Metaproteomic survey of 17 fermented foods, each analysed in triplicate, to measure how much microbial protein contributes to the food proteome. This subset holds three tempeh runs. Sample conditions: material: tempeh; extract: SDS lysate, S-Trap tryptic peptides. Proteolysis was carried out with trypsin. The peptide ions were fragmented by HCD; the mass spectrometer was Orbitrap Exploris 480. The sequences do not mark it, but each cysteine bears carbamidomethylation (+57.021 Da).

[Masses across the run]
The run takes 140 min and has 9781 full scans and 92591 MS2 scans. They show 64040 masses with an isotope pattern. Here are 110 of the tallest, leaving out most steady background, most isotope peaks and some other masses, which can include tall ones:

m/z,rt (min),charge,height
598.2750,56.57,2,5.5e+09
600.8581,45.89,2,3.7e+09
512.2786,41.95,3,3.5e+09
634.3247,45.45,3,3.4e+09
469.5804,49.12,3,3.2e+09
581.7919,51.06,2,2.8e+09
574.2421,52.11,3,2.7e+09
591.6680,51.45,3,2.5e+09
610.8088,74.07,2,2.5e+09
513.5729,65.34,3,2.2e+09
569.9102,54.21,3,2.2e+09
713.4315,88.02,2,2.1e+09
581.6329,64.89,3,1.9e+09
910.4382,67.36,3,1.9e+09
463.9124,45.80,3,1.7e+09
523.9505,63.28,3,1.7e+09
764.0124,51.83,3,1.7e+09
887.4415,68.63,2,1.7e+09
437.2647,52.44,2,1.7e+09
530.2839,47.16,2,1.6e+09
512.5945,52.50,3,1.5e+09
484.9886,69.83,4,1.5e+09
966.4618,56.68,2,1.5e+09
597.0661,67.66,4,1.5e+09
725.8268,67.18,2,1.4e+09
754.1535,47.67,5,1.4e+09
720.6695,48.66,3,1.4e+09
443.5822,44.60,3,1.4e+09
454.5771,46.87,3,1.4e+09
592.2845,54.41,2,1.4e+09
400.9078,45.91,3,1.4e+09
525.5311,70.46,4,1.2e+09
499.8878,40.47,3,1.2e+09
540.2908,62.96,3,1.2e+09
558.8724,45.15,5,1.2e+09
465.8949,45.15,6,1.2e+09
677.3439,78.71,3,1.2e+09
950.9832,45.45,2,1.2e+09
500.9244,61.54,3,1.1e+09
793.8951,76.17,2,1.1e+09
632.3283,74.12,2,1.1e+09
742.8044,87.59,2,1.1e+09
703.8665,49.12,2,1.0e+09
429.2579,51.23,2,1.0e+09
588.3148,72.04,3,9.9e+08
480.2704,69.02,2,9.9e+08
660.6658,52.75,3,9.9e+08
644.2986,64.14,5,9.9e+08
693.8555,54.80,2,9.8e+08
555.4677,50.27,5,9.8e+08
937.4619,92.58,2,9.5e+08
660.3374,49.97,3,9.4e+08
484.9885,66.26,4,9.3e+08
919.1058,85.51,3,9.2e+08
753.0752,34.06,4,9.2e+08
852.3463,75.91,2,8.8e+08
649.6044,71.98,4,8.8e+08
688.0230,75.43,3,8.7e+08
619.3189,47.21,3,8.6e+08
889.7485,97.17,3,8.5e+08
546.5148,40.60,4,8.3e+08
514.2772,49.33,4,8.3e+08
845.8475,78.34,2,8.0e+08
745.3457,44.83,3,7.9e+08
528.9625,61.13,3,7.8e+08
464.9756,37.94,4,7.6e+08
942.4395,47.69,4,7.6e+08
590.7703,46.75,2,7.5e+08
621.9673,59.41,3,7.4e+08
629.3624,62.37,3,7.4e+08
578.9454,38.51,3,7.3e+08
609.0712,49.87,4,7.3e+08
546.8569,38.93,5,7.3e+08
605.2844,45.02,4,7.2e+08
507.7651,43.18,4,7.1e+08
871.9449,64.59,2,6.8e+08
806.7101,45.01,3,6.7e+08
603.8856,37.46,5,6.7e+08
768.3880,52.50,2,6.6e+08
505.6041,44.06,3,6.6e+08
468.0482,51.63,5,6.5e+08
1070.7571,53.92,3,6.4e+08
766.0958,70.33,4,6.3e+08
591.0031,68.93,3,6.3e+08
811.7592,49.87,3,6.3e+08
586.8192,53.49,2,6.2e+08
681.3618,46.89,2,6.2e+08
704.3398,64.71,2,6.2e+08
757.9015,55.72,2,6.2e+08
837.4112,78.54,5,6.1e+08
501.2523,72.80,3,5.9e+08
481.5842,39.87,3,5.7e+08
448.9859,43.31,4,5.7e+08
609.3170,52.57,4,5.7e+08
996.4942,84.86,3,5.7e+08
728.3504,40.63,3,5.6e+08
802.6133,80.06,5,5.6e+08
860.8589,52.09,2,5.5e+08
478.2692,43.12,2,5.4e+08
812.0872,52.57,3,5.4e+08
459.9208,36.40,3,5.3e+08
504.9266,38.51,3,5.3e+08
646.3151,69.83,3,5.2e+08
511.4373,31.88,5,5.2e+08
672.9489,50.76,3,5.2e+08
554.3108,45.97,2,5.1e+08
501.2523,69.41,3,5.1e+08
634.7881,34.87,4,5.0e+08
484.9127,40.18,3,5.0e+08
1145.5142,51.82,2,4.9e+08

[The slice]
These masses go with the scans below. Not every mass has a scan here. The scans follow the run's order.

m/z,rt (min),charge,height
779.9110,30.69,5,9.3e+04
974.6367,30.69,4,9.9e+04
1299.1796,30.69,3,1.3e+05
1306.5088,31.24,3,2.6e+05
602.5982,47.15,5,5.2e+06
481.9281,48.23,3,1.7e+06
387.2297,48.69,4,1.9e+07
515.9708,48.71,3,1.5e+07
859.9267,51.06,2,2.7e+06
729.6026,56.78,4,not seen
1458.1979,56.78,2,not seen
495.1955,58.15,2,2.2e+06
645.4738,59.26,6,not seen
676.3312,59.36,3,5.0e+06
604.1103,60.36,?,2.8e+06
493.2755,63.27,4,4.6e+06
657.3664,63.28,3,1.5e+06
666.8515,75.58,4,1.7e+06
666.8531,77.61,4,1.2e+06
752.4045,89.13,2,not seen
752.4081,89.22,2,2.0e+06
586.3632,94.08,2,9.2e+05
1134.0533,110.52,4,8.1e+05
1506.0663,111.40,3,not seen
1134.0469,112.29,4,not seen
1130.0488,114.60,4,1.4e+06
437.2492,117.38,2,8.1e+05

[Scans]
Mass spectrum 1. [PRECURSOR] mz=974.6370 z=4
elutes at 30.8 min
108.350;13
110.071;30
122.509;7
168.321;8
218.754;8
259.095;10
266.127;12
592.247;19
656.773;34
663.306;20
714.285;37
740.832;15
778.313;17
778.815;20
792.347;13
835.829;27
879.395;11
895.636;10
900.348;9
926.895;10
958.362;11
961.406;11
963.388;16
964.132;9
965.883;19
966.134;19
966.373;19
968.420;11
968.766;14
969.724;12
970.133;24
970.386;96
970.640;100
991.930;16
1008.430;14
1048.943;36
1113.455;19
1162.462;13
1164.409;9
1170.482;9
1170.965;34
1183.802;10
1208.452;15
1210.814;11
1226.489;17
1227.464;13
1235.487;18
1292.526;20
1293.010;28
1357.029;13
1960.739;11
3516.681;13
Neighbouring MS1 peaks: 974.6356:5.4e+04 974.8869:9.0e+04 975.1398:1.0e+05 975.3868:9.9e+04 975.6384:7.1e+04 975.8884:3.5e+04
Marked peaks: 663.306 [y6+] | 792.347 [y7+ +E] | 879.395 [y8+ +S] | 1008.430 [y9+ +E] | 740.832 [y13++] | 926.895 [y16++ +EQD] | 1048.943 [y18++ +DE] | 1113.455 [y19++ +E] | 1170.965 [y20++ +D] | 1292.526 [y22++ +DQ] | 1357.029 [y23++ +E] | 1210.814 [y31+++] | 266.127 [b2+ +HQ] | 592.247 [b10++] | 656.773 [b11++ +E] | 714.285 [b12++ +D] | 778.313 [b13++ +Q] | 835.829 [b14++ +D] | 900.348 [b15++ +E] | 1208.452 [b20++] | 963.388 [b24+++] | 1162.462 [y20-NH3++] | 1226.489 [y21-NH3++] | 970.133 [precursor-H2O++++] | 970.386 [precursor-NH3++++] | 259.095 [int. EE] | 110.071 [imm. H] | 778.815 [b13++ isotope] | 970.640 [precursor-NH3++++ isotope]
Leading candidate: HQGKESEEEEEDQDEDEEQDKESQESEGSESQR 90%

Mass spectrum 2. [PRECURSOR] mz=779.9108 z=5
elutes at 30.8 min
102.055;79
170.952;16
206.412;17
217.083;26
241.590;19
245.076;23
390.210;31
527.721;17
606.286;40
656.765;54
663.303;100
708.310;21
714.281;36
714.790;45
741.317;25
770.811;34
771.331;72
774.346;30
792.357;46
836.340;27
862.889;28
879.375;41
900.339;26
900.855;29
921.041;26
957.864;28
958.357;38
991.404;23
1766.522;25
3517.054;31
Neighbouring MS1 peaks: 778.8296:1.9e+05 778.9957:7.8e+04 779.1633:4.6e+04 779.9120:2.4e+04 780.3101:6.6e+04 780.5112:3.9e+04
The same neutral mass as scan 1, in a different charge state and at about the same time. Recurring here: that scan's b11++, b12++, b15++, y6+, y7+ and y8+.
Marked peaks: 390.210 [y3+ +SQR] | 606.286 [y5+ +SE] | 663.303 [y6+ +G] | 792.357 [y7+ +E] | 879.375 [y8+ +S] | 991.404 [y17++] | 527.721 [b9++] | 656.765 [b11++ +EE] | 714.281 [b12++ +D] | 900.339 [b15++ +QDE] | 957.864 [b16++ +D] | 774.346 [y7-H2O+] | 245.076 [int. ED] | 102.055 [imm. E]
Leading candidate: HQGKESEEEEEDQDEDEEQDKESQESEGSESQR 90%

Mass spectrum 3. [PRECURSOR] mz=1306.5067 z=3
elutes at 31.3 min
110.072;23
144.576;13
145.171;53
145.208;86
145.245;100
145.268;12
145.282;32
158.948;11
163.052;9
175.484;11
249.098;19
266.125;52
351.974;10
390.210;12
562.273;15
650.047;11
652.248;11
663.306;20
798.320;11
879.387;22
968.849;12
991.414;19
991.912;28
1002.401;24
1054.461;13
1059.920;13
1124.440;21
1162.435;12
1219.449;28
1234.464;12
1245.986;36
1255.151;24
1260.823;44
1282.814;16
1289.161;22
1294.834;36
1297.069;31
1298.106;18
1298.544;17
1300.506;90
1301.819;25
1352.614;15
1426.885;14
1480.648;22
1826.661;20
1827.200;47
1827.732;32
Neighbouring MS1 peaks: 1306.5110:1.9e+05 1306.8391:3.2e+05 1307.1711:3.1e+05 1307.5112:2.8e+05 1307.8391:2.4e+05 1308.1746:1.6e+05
Marked peaks: 390.210 [y3+ +SQR] | 663.306 [y6+ +GSE] | 879.387 [y8+ +SE] | 1480.648 [y13+] | 991.414 [y17++] | 1059.920 [y18++ +D[Cation:Na]] | 1124.440 [y19++ +E] | 1245.986 [y21++ +QD] | 1260.823 [y32+++] | 266.125 [b2+ +HQ] | 968.849 [b16++] | 1219.449 [b20++] | 249.098 [b2-NH3+] | 562.273 [b5-H2O+] | 1300.506 [precursor-H2O+++] | 110.072 [imm. H] | 991.912 [y17++ isotope]
Leading candidate: HQGKESEEEEEDQDEDEEQDKESQESEGSESQR plus a sodium ion in place of a proton (+21.982 Da), site not determined 40%; else another sequence or form 60%

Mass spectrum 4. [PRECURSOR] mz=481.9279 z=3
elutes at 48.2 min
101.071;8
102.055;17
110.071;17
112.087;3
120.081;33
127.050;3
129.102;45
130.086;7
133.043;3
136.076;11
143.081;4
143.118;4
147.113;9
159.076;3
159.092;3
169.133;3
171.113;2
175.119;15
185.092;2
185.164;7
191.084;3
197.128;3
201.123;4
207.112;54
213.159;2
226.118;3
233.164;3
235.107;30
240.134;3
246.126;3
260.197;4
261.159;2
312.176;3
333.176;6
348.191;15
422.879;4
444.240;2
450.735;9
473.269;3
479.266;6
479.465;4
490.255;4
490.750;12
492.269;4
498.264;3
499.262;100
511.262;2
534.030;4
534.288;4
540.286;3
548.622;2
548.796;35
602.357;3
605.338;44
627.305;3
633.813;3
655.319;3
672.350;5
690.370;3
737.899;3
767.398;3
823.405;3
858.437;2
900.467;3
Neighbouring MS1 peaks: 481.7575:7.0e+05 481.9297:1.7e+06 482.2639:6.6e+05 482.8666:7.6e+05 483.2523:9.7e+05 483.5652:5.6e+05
Marked peaks: 175.119 [y1+ +R] | 900.467 [y7+] | 450.735 [y7++] | 499.262 [y8++ +P] | 548.796 [y9++ +V] | 605.338 [y10++ +L] | 235.107 [b2+ +SF] | 348.191 [b3+ +L] | 490.255 [y8-H2O++] | 490.750 [y8-NH3++] | 540.286 [y9-NH3++] | 207.112 [a2+] | 169.133 [int. VP-CO] | 185.164 [int. LV-CO] | 197.128 [int. VP] | 213.159 [int. LV] | 226.118 [int. PQ] | 233.164 [int. FL-CO] | 261.159 [int. FL] | 101.071 [imm. Q] | 102.055 [imm. E] | 112.087 [imm. R-NH3] | 120.081 [imm. F]
Leading candidate: SFLVPPQESQRR 85%; else another sequence or form 15%

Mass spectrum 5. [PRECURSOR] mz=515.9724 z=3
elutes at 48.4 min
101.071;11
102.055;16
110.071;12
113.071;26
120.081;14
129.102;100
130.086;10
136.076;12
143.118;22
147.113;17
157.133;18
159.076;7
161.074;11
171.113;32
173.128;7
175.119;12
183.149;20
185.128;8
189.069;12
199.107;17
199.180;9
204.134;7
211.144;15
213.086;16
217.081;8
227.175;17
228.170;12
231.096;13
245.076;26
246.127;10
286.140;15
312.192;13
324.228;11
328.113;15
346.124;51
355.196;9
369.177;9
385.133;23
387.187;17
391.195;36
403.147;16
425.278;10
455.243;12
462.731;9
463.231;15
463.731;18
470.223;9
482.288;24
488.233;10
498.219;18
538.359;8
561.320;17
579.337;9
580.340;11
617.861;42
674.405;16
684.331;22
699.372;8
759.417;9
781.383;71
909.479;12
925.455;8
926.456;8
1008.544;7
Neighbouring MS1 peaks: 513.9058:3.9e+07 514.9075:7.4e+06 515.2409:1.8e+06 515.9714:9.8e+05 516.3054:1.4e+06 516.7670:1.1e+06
Marked peaks: 147.113 [y1+ +K] | 684.331 [y6+] | 781.383 [y7+ +P] | 391.195 [y7++] | 909.479 [y8+ +K] | 455.243 [y8++] | 1008.544 [y9+ +V] | 561.320 [y10++ +I] | 617.861 [y11++ +L] | 674.405 [y12++ +I] | 482.288 [y13+++ +P] | 199.107 [b2+ +TP] | 312.192 [b3+ +I] | 425.278 [b4+ +L] | 538.359 [b5+ +I] | 129.102 [y1-H2O+] | 130.086 [y1-NH3+] | 171.113 [a2+] | 324.228 [int. PIL] | 102.055 [imm. E] | 110.071 [imm. H]
Leading candidate: TPILIVKPPSEHSK 99%

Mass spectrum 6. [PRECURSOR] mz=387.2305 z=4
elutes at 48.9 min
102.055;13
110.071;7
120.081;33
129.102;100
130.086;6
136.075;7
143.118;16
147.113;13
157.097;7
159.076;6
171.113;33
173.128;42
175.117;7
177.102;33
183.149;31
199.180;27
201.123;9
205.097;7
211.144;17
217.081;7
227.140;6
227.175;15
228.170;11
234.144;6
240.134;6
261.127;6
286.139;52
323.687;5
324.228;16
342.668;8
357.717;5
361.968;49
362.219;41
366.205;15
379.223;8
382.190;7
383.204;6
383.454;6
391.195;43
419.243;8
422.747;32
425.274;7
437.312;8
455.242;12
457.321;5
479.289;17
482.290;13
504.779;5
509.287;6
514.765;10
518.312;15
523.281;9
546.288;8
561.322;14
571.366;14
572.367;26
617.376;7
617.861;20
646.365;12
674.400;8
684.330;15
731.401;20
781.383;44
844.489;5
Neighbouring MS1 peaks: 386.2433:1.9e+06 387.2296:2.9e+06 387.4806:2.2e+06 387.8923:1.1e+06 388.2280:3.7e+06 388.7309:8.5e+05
The same neutral mass as scan 5, in a different charge state and at about the same time. Shared peaks include scan 5's y6+, y7+, y7++, y8++, y10++, y11++, y12++ and y13+++.
Marked peaks: 147.113 [y1+ +K] | 234.144 [y2+ +S] | 684.330 [y6+] | 342.668 [y6++] | 781.383 [y7+ +P] | 391.195 [y7++] | 455.242 [y8++ +K] | 504.779 [y9++ +V] | 561.322 [y10++ +I] | 617.861 [y11++ +L] | 674.400 [y12++ +I] | 482.290 [y13+++ +P] | 361.968 [y13++++] | 425.274 [b4+] | 129.102 [y1-H2O+] | 130.086 [y1-NH3+] | 177.102 [y3-H2O++] | 382.190 [y7-H2O++] | 171.113 [a2+] | 324.228 [int. PIL] | 437.312 [int. PILI] | 102.055 [imm. E] | 110.071 [imm. H] | 362.219 [y13++++ isotope]
Leading candidate: TPILIVKPPSEHSK 99%

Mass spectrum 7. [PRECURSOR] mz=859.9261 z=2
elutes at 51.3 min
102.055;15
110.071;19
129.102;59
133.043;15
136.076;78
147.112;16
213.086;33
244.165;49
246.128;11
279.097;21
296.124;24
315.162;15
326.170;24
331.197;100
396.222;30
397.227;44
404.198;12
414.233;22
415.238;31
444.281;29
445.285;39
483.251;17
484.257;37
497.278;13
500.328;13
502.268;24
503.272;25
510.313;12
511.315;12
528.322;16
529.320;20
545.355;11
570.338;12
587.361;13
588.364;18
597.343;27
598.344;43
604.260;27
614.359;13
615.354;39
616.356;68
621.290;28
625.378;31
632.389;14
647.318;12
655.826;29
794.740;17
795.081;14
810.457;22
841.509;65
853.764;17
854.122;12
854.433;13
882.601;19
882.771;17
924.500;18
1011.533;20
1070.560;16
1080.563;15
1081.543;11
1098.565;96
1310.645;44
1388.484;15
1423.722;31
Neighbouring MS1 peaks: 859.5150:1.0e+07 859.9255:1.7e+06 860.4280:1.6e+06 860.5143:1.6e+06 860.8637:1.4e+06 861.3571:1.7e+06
Marked peaks: 296.124 [y2+ +YN] | 621.290 [y5+ +PDI] | 625.378 [b5+] | 810.457 [b7+ +GQ] | 924.500 [b8+ +N] | 1011.533 [b9+ +S] | 1098.565 [b10+ +S] | 1310.645 [b12+ +PD] | 655.826 [b12++] | 1423.722 [b13+ +I] | 279.097 [y2-NH3+] | 604.260 [y5-NH3+] | 1080.563 [b10-H2O+] | 1081.543 [b10-NH3+] | 647.318 [b12-NH3++] | 326.170 [int. PDI] | 136.076 [imm. Y]
Leading candidate: LRQNIGQNSSPDIYN 99%

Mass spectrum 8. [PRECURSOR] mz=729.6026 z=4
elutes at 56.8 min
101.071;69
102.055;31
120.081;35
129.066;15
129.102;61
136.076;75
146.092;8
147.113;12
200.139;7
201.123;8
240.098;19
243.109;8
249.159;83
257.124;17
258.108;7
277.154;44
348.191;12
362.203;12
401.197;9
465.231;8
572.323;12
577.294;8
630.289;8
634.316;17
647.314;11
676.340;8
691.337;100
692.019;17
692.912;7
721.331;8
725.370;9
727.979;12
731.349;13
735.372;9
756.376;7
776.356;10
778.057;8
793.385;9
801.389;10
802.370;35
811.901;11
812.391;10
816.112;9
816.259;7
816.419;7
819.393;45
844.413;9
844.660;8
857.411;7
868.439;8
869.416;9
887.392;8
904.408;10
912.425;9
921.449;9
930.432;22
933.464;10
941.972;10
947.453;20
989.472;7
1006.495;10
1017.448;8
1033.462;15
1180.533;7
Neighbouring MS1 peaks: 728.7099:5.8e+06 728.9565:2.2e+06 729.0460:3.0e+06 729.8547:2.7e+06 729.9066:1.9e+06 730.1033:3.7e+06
Marked peaks: 147.113 [y1+ +K] | 362.203 [y3+ +SQ] | 577.294 [y5+ +SQ] | 634.316 [y6+ +G] | 691.337 [y7+ +G] | 819.393 [y8+ +Q] | 947.453 [y9+ +Q] | 811.901 [y14++] | 868.439 [y15++ +L] | 941.972 [y16++ +F] | 1006.495 [y17++ +E] | 277.154 [b2+ +YL] | 348.191 [b3+ +A] | 647.314 [b6+ +GNQ] | 776.356 [b7+ +E] | 904.408 [b8+ +Q] | 1033.462 [b9+ +E] | 1180.533 [b10+ +F] | 129.102 [y1-H2O+] | 801.389 [y8-H2O+] | 802.370 [y8-NH3+] | 401.197 [y8-H2O++] | 930.432 [y9-NH3+] | 933.464 [y16-NH3++] | 630.289 [b6-NH3+] | 887.392 [b8-NH3+] | 912.425 [b15-NH3++] | 249.159 [a2+] | 129.066 [int. AG] | 240.098 [int. QE-H2O] | 243.109 [int. NQ] | 257.124 [int. QQ] | 258.108 [int. QE] | 101.071 [imm. Q] | 102.055 [imm. E] | 120.081 [imm. F] | 136.076 [imm. Y]
Leading candidate: YLAGNQEQEFLKYQQQQQGGSQSQK 99%

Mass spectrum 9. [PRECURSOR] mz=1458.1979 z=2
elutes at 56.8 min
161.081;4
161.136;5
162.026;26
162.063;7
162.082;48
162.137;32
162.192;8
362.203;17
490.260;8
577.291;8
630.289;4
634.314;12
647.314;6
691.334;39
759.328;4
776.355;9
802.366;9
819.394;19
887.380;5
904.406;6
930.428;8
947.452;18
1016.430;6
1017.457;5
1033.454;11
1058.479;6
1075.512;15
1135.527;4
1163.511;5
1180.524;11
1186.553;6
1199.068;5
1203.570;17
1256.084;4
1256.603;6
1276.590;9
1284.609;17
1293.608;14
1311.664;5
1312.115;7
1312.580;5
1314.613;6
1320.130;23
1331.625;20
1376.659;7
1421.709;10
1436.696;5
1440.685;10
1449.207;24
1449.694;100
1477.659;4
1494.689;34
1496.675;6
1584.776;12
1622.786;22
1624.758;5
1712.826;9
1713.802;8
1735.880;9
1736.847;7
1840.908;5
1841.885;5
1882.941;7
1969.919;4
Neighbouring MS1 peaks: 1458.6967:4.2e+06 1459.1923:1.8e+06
The same neutral mass as scan 8, at another charge and at about the same time. Recurring here: that scan's b9+, b10+, y3+, y5+, y6+, y7+, y8+ and y9+.
Marked peaks: 362.203 [y3+ +SQK] | 490.260 [y4+ +Q] | 577.291 [y5+ +S] | 634.314 [y6+ +G] | 691.334 [y7+ +G] | 819.394 [y8+ +Q] | 947.452 [y9+ +Q] | 1075.512 [y10+ +Q] | 1203.570 [y11+ +Q] | 1331.625 [y12+ +Q] | 1494.689 [y13+ +Y] | 1622.786 [y14+ +K] | 1735.880 [y15+ +L] | 1882.941 [y16+ +F] | 1199.068 [y20++] | 1256.084 [y21++ +N] | 1284.609 [y22++ +G] | 1320.130 [y23++ +A] | 1376.659 [y24++ +L] | 647.314 [b6+] | 776.355 [b7+ +E] | 904.406 [b8+ +Q] | 1033.454 [b9+ +E] | 1180.524 [b10+ +F] | 1293.608 [b11+ +L] | 1421.709 [b12+ +K] | 1584.776 [b13+ +Y] | 1712.826 [b14+ +Q] | 802.366 [y8-NH3+] | 930.428 [y9-NH3+] | 1058.479 [y10-NH3+] | 1186.553 [y11-NH3+] | 1314.613 [y12-NH3+] | 1477.659 [y13-NH3+] | 630.289 [b6-NH3+] | 759.328 [b7-NH3+] | 887.380 [b8-NH3+] | 1016.430 [b9-NH3+] | 1276.590 [b11-NH3+] | 1312.115 [b23-H2O++] | 1449.694 [precursor-NH3++]
Leading candidate: YLAGNQEQEFLKYQQQQQGGSQSQK 99%

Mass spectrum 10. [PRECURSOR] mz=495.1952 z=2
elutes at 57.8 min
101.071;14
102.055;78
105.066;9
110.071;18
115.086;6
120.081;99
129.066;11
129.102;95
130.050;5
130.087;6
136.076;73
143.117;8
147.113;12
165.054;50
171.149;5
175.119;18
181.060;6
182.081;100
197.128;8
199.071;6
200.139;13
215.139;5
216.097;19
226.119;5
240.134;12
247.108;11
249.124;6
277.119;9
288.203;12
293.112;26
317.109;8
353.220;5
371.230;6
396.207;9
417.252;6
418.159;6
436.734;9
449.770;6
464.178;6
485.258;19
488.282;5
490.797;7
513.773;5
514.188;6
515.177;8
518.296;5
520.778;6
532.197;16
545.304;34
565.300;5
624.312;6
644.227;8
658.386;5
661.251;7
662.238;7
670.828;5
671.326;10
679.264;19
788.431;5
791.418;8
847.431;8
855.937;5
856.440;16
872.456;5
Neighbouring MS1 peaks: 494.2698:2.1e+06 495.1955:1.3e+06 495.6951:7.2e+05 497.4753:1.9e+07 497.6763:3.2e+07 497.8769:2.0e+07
Marked peaks: 182.081 [y1+ +Y] | 216.097 [b2+ +SQ] | 418.159 [b4+ +SD] | 532.197 [b5+ +N] | 679.264 [b6+ +F] | 293.112 [y2-H2O+] | 199.071 [b2-NH3+] | 514.188 [b5-H2O+] | 515.177 [b5-NH3+] | 661.251 [b6-H2O+] | 662.238 [b6-NH3+] | 317.109 [int. SDN] | 464.178 [int. SDNF] | 101.071 [imm. Q] | 102.055 [imm. E] | 120.081 [imm. F] | 136.076 [imm. Y]
Leading candidate: SQSDNFEY 98%

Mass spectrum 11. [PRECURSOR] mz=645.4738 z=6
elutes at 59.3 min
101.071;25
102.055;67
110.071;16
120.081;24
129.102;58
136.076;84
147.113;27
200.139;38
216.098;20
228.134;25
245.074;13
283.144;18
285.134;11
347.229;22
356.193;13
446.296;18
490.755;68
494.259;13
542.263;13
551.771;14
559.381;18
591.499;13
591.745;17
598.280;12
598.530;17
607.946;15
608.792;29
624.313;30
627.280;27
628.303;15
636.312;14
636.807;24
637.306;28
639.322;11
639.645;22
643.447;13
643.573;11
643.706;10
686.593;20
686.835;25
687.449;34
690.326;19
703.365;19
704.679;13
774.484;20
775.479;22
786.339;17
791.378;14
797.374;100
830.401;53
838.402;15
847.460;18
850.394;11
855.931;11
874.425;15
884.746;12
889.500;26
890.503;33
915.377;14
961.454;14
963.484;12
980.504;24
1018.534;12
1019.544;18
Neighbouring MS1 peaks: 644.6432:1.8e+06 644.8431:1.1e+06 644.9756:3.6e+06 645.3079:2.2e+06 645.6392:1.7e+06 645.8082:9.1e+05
Marked peaks: no ion series assigned
Leading candidate: unassigned

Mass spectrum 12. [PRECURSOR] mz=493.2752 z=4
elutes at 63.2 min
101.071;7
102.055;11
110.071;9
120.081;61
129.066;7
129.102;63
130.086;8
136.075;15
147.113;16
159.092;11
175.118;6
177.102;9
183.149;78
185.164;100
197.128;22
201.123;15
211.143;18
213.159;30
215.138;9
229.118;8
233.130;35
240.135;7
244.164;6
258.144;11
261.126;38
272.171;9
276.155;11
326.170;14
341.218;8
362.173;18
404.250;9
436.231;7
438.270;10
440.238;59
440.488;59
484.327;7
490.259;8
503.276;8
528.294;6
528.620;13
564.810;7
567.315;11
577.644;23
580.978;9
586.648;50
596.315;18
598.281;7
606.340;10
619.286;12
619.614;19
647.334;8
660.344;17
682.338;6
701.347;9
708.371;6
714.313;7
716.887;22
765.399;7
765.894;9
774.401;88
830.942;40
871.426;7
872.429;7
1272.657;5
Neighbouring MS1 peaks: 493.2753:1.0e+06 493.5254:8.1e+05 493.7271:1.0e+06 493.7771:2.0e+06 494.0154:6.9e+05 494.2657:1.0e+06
Marked peaks: 147.113 [y1+ +K] | 276.155 [y2+ +E] | 404.250 [y3+ +K] | 567.315 [y4+ +Y] | 596.315 [y9++] | 660.344 [y10++ +Q] | 716.887 [y11++ +L] | 774.401 [y12++ +D] | 830.942 [y13++ +I] | 586.648 [y14+++ +P] | 440.238 [y14++++] | 213.159 [b2+ +LV] | 129.102 [y1-H2O+] | 130.086 [y1-NH3+] | 258.144 [y2-H2O+] | 708.371 [y11-NH3++] | 765.399 [y12-H2O++] | 765.894 [y12-NH3++] | 185.164 [a2+] | 326.170 [int. PID] | 101.071 [imm. Q] | 102.055 [imm. E] | 136.075 [imm. Y] | 159.092 [imm. W] | 440.488 [y14++++ isotope]
Leading candidate: LVPIDLQNRPAWYKEK 99%

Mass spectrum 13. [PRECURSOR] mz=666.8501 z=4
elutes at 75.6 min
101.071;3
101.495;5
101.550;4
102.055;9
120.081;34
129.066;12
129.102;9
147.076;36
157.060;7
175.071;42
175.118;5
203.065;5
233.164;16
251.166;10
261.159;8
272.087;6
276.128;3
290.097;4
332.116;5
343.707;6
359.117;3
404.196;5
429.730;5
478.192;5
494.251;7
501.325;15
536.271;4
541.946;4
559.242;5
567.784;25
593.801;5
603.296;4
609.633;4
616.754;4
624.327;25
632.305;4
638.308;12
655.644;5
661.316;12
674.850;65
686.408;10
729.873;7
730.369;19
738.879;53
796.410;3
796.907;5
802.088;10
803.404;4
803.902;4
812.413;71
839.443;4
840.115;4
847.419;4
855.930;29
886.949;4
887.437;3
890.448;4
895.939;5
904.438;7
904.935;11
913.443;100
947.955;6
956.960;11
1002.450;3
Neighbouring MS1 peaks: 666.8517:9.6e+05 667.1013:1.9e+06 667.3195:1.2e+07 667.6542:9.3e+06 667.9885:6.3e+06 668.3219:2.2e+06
Marked peaks: 686.408 [y6+] | 343.707 [y6++] | 802.088 [y22+++] | 261.159 [b2+ +FL] | 796.907 [b14++] | 730.369 [b20+++] | 840.115 [b23+++ +SIE] | 129.102 [y1-H2O+] | 886.949 [b16-H2O++] | 887.437 [b16-NH3++] | 233.164 [a2+] | 102.055 [imm. E] | 120.081 [imm. F]
Leading candidate: FLVDKDGNVVDRYAPTTSPLSIEK 60%; else another sequence or form 40%

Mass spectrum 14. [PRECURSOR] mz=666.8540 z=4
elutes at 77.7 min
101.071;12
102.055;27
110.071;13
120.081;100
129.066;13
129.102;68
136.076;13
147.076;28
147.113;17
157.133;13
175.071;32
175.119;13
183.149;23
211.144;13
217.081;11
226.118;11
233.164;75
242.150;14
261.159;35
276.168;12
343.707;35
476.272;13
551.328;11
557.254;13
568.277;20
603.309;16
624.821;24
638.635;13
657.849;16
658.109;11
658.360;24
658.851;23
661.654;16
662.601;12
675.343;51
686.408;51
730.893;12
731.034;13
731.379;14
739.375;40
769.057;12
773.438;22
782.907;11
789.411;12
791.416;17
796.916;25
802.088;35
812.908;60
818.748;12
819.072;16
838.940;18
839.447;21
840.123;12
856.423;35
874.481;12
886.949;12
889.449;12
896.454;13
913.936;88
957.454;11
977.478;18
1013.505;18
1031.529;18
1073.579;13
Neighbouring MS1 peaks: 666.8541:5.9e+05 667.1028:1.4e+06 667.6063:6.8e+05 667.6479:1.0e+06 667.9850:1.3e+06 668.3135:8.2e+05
Marked peaks: 147.113 [y1+ +K] | 476.272 [y4+ +SIE] | 686.408 [y6+ +PL] | 343.707 [y6++] | 773.438 [y7+ +S] | 874.481 [y8+ +T] | 789.411 [y14++] | 838.940 [y15++ +V] | 1031.529 [y19++] | 769.057 [y21+++ +DK] | 802.088 [y22+++ +V] | 261.159 [b2+ +FL] | 889.449 [b8+] | 796.916 [b14++] | 129.102 [y1-H2O+] | 886.949 [b16-H2O++] | 233.164 [a2+] | 662.601 [precursor-NH3++++] | 102.055 [imm. E] | 120.081 [imm. F] | 136.076 [imm. Y] | 839.447 [y15++ isotope]
Leading candidate: FLVDKDGNVVDRYAPTTSPLSIEK 99%

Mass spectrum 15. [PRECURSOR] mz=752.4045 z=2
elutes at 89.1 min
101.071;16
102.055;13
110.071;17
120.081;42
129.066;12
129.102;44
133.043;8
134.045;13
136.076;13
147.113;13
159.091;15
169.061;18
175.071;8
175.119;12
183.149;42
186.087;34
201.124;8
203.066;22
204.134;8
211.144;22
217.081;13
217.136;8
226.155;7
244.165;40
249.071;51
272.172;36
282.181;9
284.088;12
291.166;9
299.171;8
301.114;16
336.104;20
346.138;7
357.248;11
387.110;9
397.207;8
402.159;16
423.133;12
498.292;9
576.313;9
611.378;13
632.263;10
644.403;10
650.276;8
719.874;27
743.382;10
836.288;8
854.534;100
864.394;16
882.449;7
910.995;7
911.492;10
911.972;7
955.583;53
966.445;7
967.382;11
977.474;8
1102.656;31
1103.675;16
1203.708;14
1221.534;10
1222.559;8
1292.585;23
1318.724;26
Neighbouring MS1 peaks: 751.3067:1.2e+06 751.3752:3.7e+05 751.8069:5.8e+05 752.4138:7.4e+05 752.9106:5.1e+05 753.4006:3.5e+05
Marked peaks: 147.113 [y1+ +K] | 244.165 [y2+ +P] | 357.248 [y3+ +L] | 644.403 [y6+ +SSI] | 854.534 [y8+ +PI] | 955.583 [y9+ +T] | 1102.656 [y10+ +F] | 1203.708 [y11+ +T] | 1318.724 [y12+ +D] | 186.087 [b2+ +GQ] | 301.114 [b3+ +D] | 402.159 [b4+ +T] | 650.276 [b6+ +FT] | 129.102 [y1-H2O+] | 226.155 [y2-H2O+] | 169.061 [b2-NH3+] | 284.088 [b3-NH3+] | 632.263 [b6-H2O+] | 175.071 [int. SS] | 183.149 [int. PI-CO] | 201.124 [int. IS] | 211.144 [int. PI] | 217.081 [int. DT] | 498.292 [int. PISSI] | 611.378 [int. PISSIL] | 101.071 [imm. Q] | 120.081 [imm. F]
Leading candidate: GQDTFTPISSILPK 99%

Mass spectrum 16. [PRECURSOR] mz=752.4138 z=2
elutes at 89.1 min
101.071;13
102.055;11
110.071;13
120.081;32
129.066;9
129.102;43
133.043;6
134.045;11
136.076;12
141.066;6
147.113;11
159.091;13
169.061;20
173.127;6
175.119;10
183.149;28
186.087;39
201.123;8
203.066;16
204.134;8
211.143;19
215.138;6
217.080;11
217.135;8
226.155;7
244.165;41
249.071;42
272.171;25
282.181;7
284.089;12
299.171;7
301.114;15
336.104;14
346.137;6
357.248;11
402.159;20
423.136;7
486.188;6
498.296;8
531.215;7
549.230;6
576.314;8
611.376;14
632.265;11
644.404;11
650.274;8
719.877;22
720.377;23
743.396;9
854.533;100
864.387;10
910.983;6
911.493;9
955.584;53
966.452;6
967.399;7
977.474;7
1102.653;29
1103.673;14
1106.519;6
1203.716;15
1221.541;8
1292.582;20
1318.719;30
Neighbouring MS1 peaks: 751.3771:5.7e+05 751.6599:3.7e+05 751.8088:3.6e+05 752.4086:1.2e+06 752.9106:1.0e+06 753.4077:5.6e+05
Same precursor as scan 15 and at about the same time. Recurring here: scan 15's y2+, y3+, y6+, y8+, y9+, y10+, y11+ and y12+.
Marked peaks: 147.113 [y1+ +K] | 244.165 [y2+ +P] | 357.248 [y3+ +L] | 644.404 [y6+ +SSI] | 854.533 [y8+ +PI] | 955.584 [y9+ +T] | 1102.653 [y10+ +F] | 1203.716 [y11+ +T] | 1318.719 [y12+ +D] | 186.087 [b2+ +GQ] | 301.114 [b3+ +D] | 402.159 [b4+ +T] | 549.230 [b5+ +F] | 650.274 [b6+ +T] | 129.102 [y1-H2O+] | 226.155 [y2-H2O+] | 169.061 [b2-NH3+] | 284.089 [b3-NH3+] | 531.215 [b5-H2O+] | 632.265 [b6-H2O+] | 743.396 [precursor-H2O++] | 173.127 [int. IS-CO] | 183.149 [int. PI-CO] | 201.123 [int. IS] | 211.143 [int. PI] | 217.080 [int. DT] | 611.376 [int. PISSIL] | 101.071 [imm. Q] | 120.081 [imm. F]
Leading candidate: GQDTFTPISSILPK 90%

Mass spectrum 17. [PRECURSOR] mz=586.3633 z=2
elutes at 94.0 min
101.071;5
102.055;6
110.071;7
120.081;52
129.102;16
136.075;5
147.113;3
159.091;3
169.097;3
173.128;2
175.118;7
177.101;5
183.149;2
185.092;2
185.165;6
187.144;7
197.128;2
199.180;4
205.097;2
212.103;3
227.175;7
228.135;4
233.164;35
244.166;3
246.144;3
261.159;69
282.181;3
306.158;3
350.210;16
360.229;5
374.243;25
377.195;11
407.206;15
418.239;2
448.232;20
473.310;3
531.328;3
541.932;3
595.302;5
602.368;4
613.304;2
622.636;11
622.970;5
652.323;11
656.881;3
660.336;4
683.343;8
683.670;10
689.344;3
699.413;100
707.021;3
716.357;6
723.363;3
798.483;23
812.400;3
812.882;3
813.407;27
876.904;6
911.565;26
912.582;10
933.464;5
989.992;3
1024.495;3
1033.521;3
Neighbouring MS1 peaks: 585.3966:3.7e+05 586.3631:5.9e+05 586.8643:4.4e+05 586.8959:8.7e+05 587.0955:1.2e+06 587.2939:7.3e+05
Marked peaks: 175.118 [y1+ +R] | 418.239 [y4+ +VSG] | 531.328 [y5+ +L] | 699.413 [y7+ +PA] | 350.210 [y7++] | 798.483 [y8+ +V] | 911.565 [y9+ +I] | 261.159 [b2+ +FL] | 374.243 [b3+ +I] | 473.310 [b4+ +V] | 233.164 [a2+] | 169.097 [int. PA] | 197.128 [int. VP] | 199.180 [int. LI-CO] | 227.175 [int. LI] | 282.181 [int. PAL] | 120.081 [imm. F]
Leading candidate: FLIVPALVSGR 99%

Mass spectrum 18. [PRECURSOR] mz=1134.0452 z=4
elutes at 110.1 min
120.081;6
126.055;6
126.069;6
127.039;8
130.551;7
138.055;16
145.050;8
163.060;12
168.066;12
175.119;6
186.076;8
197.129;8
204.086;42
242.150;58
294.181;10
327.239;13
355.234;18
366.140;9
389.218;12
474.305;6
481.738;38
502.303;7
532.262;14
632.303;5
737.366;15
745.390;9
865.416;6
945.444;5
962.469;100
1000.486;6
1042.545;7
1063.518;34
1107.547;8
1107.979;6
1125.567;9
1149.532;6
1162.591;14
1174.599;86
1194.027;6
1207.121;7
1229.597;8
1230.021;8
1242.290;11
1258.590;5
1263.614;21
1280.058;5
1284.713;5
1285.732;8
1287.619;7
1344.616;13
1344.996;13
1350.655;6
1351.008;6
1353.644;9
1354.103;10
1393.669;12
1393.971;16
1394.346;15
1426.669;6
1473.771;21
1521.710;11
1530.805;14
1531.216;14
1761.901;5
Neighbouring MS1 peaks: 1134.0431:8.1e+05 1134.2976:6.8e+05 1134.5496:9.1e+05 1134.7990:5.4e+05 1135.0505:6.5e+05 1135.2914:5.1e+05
Marked peaks: 175.119 [y1+ +R] | 865.416 [y7+] | 962.469 [y8+ +P] | 481.738 [y8++] | 1063.518 [y9+ +T] | 532.262 [y9++] | 1162.591 [y10+ +V] | 1473.771 [y13+ +PLT] | 242.150 [b3+ +GAL] | 355.234 [b4+ +I] | 502.303 [b5+ +F] | 745.390 [b8+ +GDA] | 945.444 [y8-NH3+] | 327.239 [a4+] | 474.305 [a5+] | 120.081 [imm. F]
Leading candidate: GALIFGDAPNNM[Oxidation]QQFHNQDIFHDLAFTPLTVTPQGEYNVR as its M+1 isotope 20%; else GALIFGDAPN[Deamidated]NM[Oxidation]QQFHNQDIFHDLAFTPLTVTPQGEYNVR 15%; else GALIFGDAPNN[Deamidated]M[Oxidation]QQFHNQDIFHDLAFTPLTVTPQGEYNVR 15%; else GALIFGDAPNNM[Oxidation]QQFHN[Deamidated]QDIFHDLAFTPLTVTPQGEYNVR 15%; else another sequence or form 35%

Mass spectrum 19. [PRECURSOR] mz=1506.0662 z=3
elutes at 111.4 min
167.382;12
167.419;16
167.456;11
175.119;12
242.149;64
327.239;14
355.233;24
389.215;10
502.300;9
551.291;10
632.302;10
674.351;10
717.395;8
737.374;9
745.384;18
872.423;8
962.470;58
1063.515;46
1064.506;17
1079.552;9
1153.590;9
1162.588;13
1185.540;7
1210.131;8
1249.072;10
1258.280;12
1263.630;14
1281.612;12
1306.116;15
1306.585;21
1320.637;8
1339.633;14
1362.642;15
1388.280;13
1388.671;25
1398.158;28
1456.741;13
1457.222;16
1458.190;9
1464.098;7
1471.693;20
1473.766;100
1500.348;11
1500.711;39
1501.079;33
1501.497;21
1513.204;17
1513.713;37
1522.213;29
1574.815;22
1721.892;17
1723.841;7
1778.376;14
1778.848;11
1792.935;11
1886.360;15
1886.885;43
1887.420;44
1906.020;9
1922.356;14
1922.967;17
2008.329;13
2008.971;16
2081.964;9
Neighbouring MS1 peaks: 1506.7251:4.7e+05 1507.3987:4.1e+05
Marked peaks: 175.119 [y1+ +R] | 551.291 [y4+ +YNV] | 962.470 [y8+] | 1063.515 [y9+ +T] | 1162.588 [y10+ +V] | 1263.630 [y11+ +T] | 1473.766 [y13+ +PL] | 737.374 [y13++] | 1574.815 [y14+ +T] | 1721.892 [y15+ +F] | 1792.935 [y16+ +A] | 1906.020 [y17+ +L] | 1079.552 [y19++ +HD] | 1456.741 [y25++] | 1723.841 [y29++] | 242.149 [b3+ +GAL] | 355.233 [b4+ +I] | 502.300 [b5+ +F] | 674.351 [b7+ +GD] | 745.384 [b8+ +A] | 1306.116 [b23++] | 1362.642 [b24++ +L] | 1398.158 [b25++ +A] | 1471.693 [b26++ +F] | 1522.213 [b27++ +T] | 1513.204 [b27-H2O++] | 1513.713 [b27-NH3++] | 327.239 [a4+] | 717.395 [a8+]
Leading candidate: GALIFGDAPNNMQQFHNQDIFHDLAFTPLTVTPQGEYNVR 90%

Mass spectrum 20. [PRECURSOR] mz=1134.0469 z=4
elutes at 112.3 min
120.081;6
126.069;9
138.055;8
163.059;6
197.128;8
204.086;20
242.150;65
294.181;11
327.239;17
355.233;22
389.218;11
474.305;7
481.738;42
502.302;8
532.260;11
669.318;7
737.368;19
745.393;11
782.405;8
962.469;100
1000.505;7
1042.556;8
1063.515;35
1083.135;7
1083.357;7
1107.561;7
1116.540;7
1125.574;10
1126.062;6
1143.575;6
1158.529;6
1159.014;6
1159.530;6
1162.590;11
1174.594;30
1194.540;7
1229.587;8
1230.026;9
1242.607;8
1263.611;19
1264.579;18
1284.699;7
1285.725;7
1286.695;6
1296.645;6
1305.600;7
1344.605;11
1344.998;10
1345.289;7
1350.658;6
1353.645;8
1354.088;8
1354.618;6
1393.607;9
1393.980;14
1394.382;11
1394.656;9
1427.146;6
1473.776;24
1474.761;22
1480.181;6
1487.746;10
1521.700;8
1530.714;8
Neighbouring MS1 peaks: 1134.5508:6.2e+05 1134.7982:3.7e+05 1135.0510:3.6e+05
Marked peaks: 737.368 [y6+] | 962.469 [y8+ +PQ] | 481.738 [y8++] | 1063.515 [y9+ +T] | 532.260 [y9++] | 1162.590 [y10+ +V] | 1263.611 [y11+ +T] | 1473.776 [y13+ +PL] | 1344.605 [y35+++] | 242.150 [b3+ +GAL] | 355.233 [b4+ +I] | 502.302 [b5+ +F] | 745.393 [b8+ +GDA] | 1480.181 [b26++] | 1530.714 [b27++ +T] | 1305.600 [b23-H2O++] | 1521.700 [b27-H2O++] | 327.239 [a4+] | 474.305 [a5+] | 120.081 [imm. F]
Leading candidate: GALIFGDAPN[Deamidated]NM[Oxidation]QQFHNQDIFHDLAFTPLTVTPQGEYNVR 20%; else GALIFGDAPNN[Deamidated]M[Oxidation]QQFHNQDIFHDLAFTPLTVTPQGEYNVR 20%; else GALIFGDAPNNM[Oxidation]QQFHN[Deamidated]QDIFHDLAFTPLTVTPQGEYNVR 15%; else GALIFGDAPNNM[Oxidation]QQFHNQDIFHDLAFTPLTVTPQGEYNVR as its M+1 isotope 10%; else another sequence or form 35%

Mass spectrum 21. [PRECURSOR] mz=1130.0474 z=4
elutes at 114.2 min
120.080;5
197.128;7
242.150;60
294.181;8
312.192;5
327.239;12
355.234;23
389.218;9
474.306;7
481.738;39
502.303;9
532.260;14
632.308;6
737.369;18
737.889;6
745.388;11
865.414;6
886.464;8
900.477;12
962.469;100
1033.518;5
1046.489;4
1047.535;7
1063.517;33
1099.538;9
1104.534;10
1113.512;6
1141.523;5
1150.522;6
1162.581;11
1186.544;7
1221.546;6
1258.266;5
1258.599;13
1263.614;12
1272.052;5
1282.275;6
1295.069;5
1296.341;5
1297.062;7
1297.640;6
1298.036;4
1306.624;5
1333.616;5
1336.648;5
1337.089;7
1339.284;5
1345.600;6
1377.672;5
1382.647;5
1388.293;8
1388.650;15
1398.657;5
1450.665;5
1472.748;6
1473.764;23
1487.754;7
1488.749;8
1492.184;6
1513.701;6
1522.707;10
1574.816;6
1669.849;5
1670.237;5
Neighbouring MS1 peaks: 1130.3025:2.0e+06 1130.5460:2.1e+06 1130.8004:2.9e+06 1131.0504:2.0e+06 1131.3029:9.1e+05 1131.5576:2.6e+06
Marked peaks: 737.369 [y6+] | 865.414 [y7+ +Q] | 962.469 [y8+ +P] | 481.738 [y8++] | 1063.517 [y9+ +T] | 532.260 [y9++] | 1162.581 [y10+ +V] | 1263.614 [y11+ +T] | 1473.764 [y13+ +PL] | 1574.816 [y14+ +T] | 1258.266 [y32+++] | 1339.284 [y35+++ +GDA] | 1388.293 [y36+++ +F] | 242.150 [b3+ +GAL] | 355.234 [b4+ +I] | 502.303 [b5+ +F] | 745.388 [b8+ +GDA] | 1398.657 [b25++] | 1522.707 [b27++ +FT] | 1046.489 [y9-NH3+] | 1513.701 [b27-H2O++] | 327.239 [a4+] | 474.306 [a5+] | 294.181 [int. TPL-H2O] | 312.192 [int. TPL] | 120.080 [imm. F] | 1258.599 [y32+++ isotope]
Leading candidate: GALIFGDAPNN[Deamidated]MQQFHNQDIFHDLAFTPLTVTPQGEYNVR 20%; else GALIFGDAPN[Deamidated]NMQQFHNQDIFHDLAFTPLTVTPQGEYNVR 20%; else GALIFGDAPNNMQQFHN[Deamidated]QDIFHDLAFTPLTVTPQGEYNVR 20%; else GALIFGDAPNNMQ[Deamidated]QFHNQDIFHDLAFTPLTVTPQGEYNVR 5%; else another sequence or form 35%
Positional isomers that this scan does not fully resolve.

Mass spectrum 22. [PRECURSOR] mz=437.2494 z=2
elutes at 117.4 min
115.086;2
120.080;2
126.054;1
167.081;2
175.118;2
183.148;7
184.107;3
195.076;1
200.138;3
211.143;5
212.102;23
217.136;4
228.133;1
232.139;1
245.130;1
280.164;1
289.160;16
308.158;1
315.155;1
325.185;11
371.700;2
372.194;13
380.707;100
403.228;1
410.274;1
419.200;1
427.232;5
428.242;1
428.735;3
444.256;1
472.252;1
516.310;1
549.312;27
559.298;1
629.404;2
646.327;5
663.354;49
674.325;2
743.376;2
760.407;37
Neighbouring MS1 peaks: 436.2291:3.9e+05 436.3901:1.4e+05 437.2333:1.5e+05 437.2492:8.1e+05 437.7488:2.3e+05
Marked peaks: 175.118 [y1+ +R] | 232.139 [y2+ +G] | 289.160 [y3+ +G] | 549.312 [y5+ +LF] | 663.354 [y6+ +N] | 760.407 [y7+ +P] | 380.707 [y7++] | 211.143 [b2+ +IP] | 325.185 [b3+ +N] | 419.200 [y4-NH3+] | 646.327 [y6-NH3+] | 743.376 [y7-NH3+] | 372.194 [y7-NH3++] | 308.158 [b3-NH3+] | 183.148 [a2+] | 428.242 [precursor-H2O++] | 428.735 [precursor-NH3++] | 184.107 [int. PN-CO] | 200.138 [int. NL-CO] | 212.102 [int. PN] | 228.133 [int. NL] | 472.252 [int. PNLF] | 120.080 [imm. F]
Leading candidate: IPNLFGGR 98%

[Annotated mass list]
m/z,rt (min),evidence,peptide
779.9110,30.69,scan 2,HQGKESEEEEEDQDEDEEQDKESQESEGSESQR
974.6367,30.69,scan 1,HQGKESEEEEEDQDEDEEQDKESQESEGSESQR
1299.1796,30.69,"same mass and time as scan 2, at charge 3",HQGKESEEEEEDQDEDEEQDKESQESEGSESQR
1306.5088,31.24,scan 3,"HQGKESEEEEEDQDEDEEQDKESQESEGSESQR and a sodium ion in place of a proton (+21.982 Da), position not fixed by the fragments (only a guess)"
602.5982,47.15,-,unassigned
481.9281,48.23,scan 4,SFLVPPQESQRR
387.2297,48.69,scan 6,TPILIVKPPSEHSK
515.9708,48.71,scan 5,TPILIVKPPSEHSK
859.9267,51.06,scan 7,LRQNIGQNSSPDIYN
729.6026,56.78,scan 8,YLAGNQEQEFLKYQQQQQGGSQSQK
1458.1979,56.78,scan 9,YLAGNQEQEFLKYQQQQQGGSQSQK
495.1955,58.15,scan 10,SQSDNFEY
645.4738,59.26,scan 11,unassigned
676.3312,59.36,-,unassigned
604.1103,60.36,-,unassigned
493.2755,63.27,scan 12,LVPIDLQNRPAWYKEK
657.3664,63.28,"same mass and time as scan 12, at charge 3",LVPIDLQNRPAWYKEK
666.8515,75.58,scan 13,FLVDKDGNVVDRYAPTTSPLSIEK (uncertain)
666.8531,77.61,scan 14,FLVDKDGNVVDRYAPTTSPLSIEK
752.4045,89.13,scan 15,GQDTFTPISSILPK
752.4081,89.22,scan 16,GQDTFTPISSILPK
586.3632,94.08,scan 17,FLIVPALVSGR
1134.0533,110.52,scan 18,GALIFGDAPNNM[Oxidation]QQFHNQDIFHDLAFTPLTVTPQGEYNVR as its M+1 isotope (only a guess)
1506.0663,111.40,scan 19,GALIFGDAPNNMQQFHNQDIFHDLAFTPLTVTPQGEYNVR
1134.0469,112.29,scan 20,GALIFGDAPN[Deamidated]NM[Oxidation]QQFHNQDIFHDLAFTPLTVTPQGEYNVR (only a guess)
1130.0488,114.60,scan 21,GALIFGDAPNN[Deamidated]MQQFHNQDIFHDLAFTPLTVTPQGEYNVR (only a guess)
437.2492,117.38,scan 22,IPNLFGGR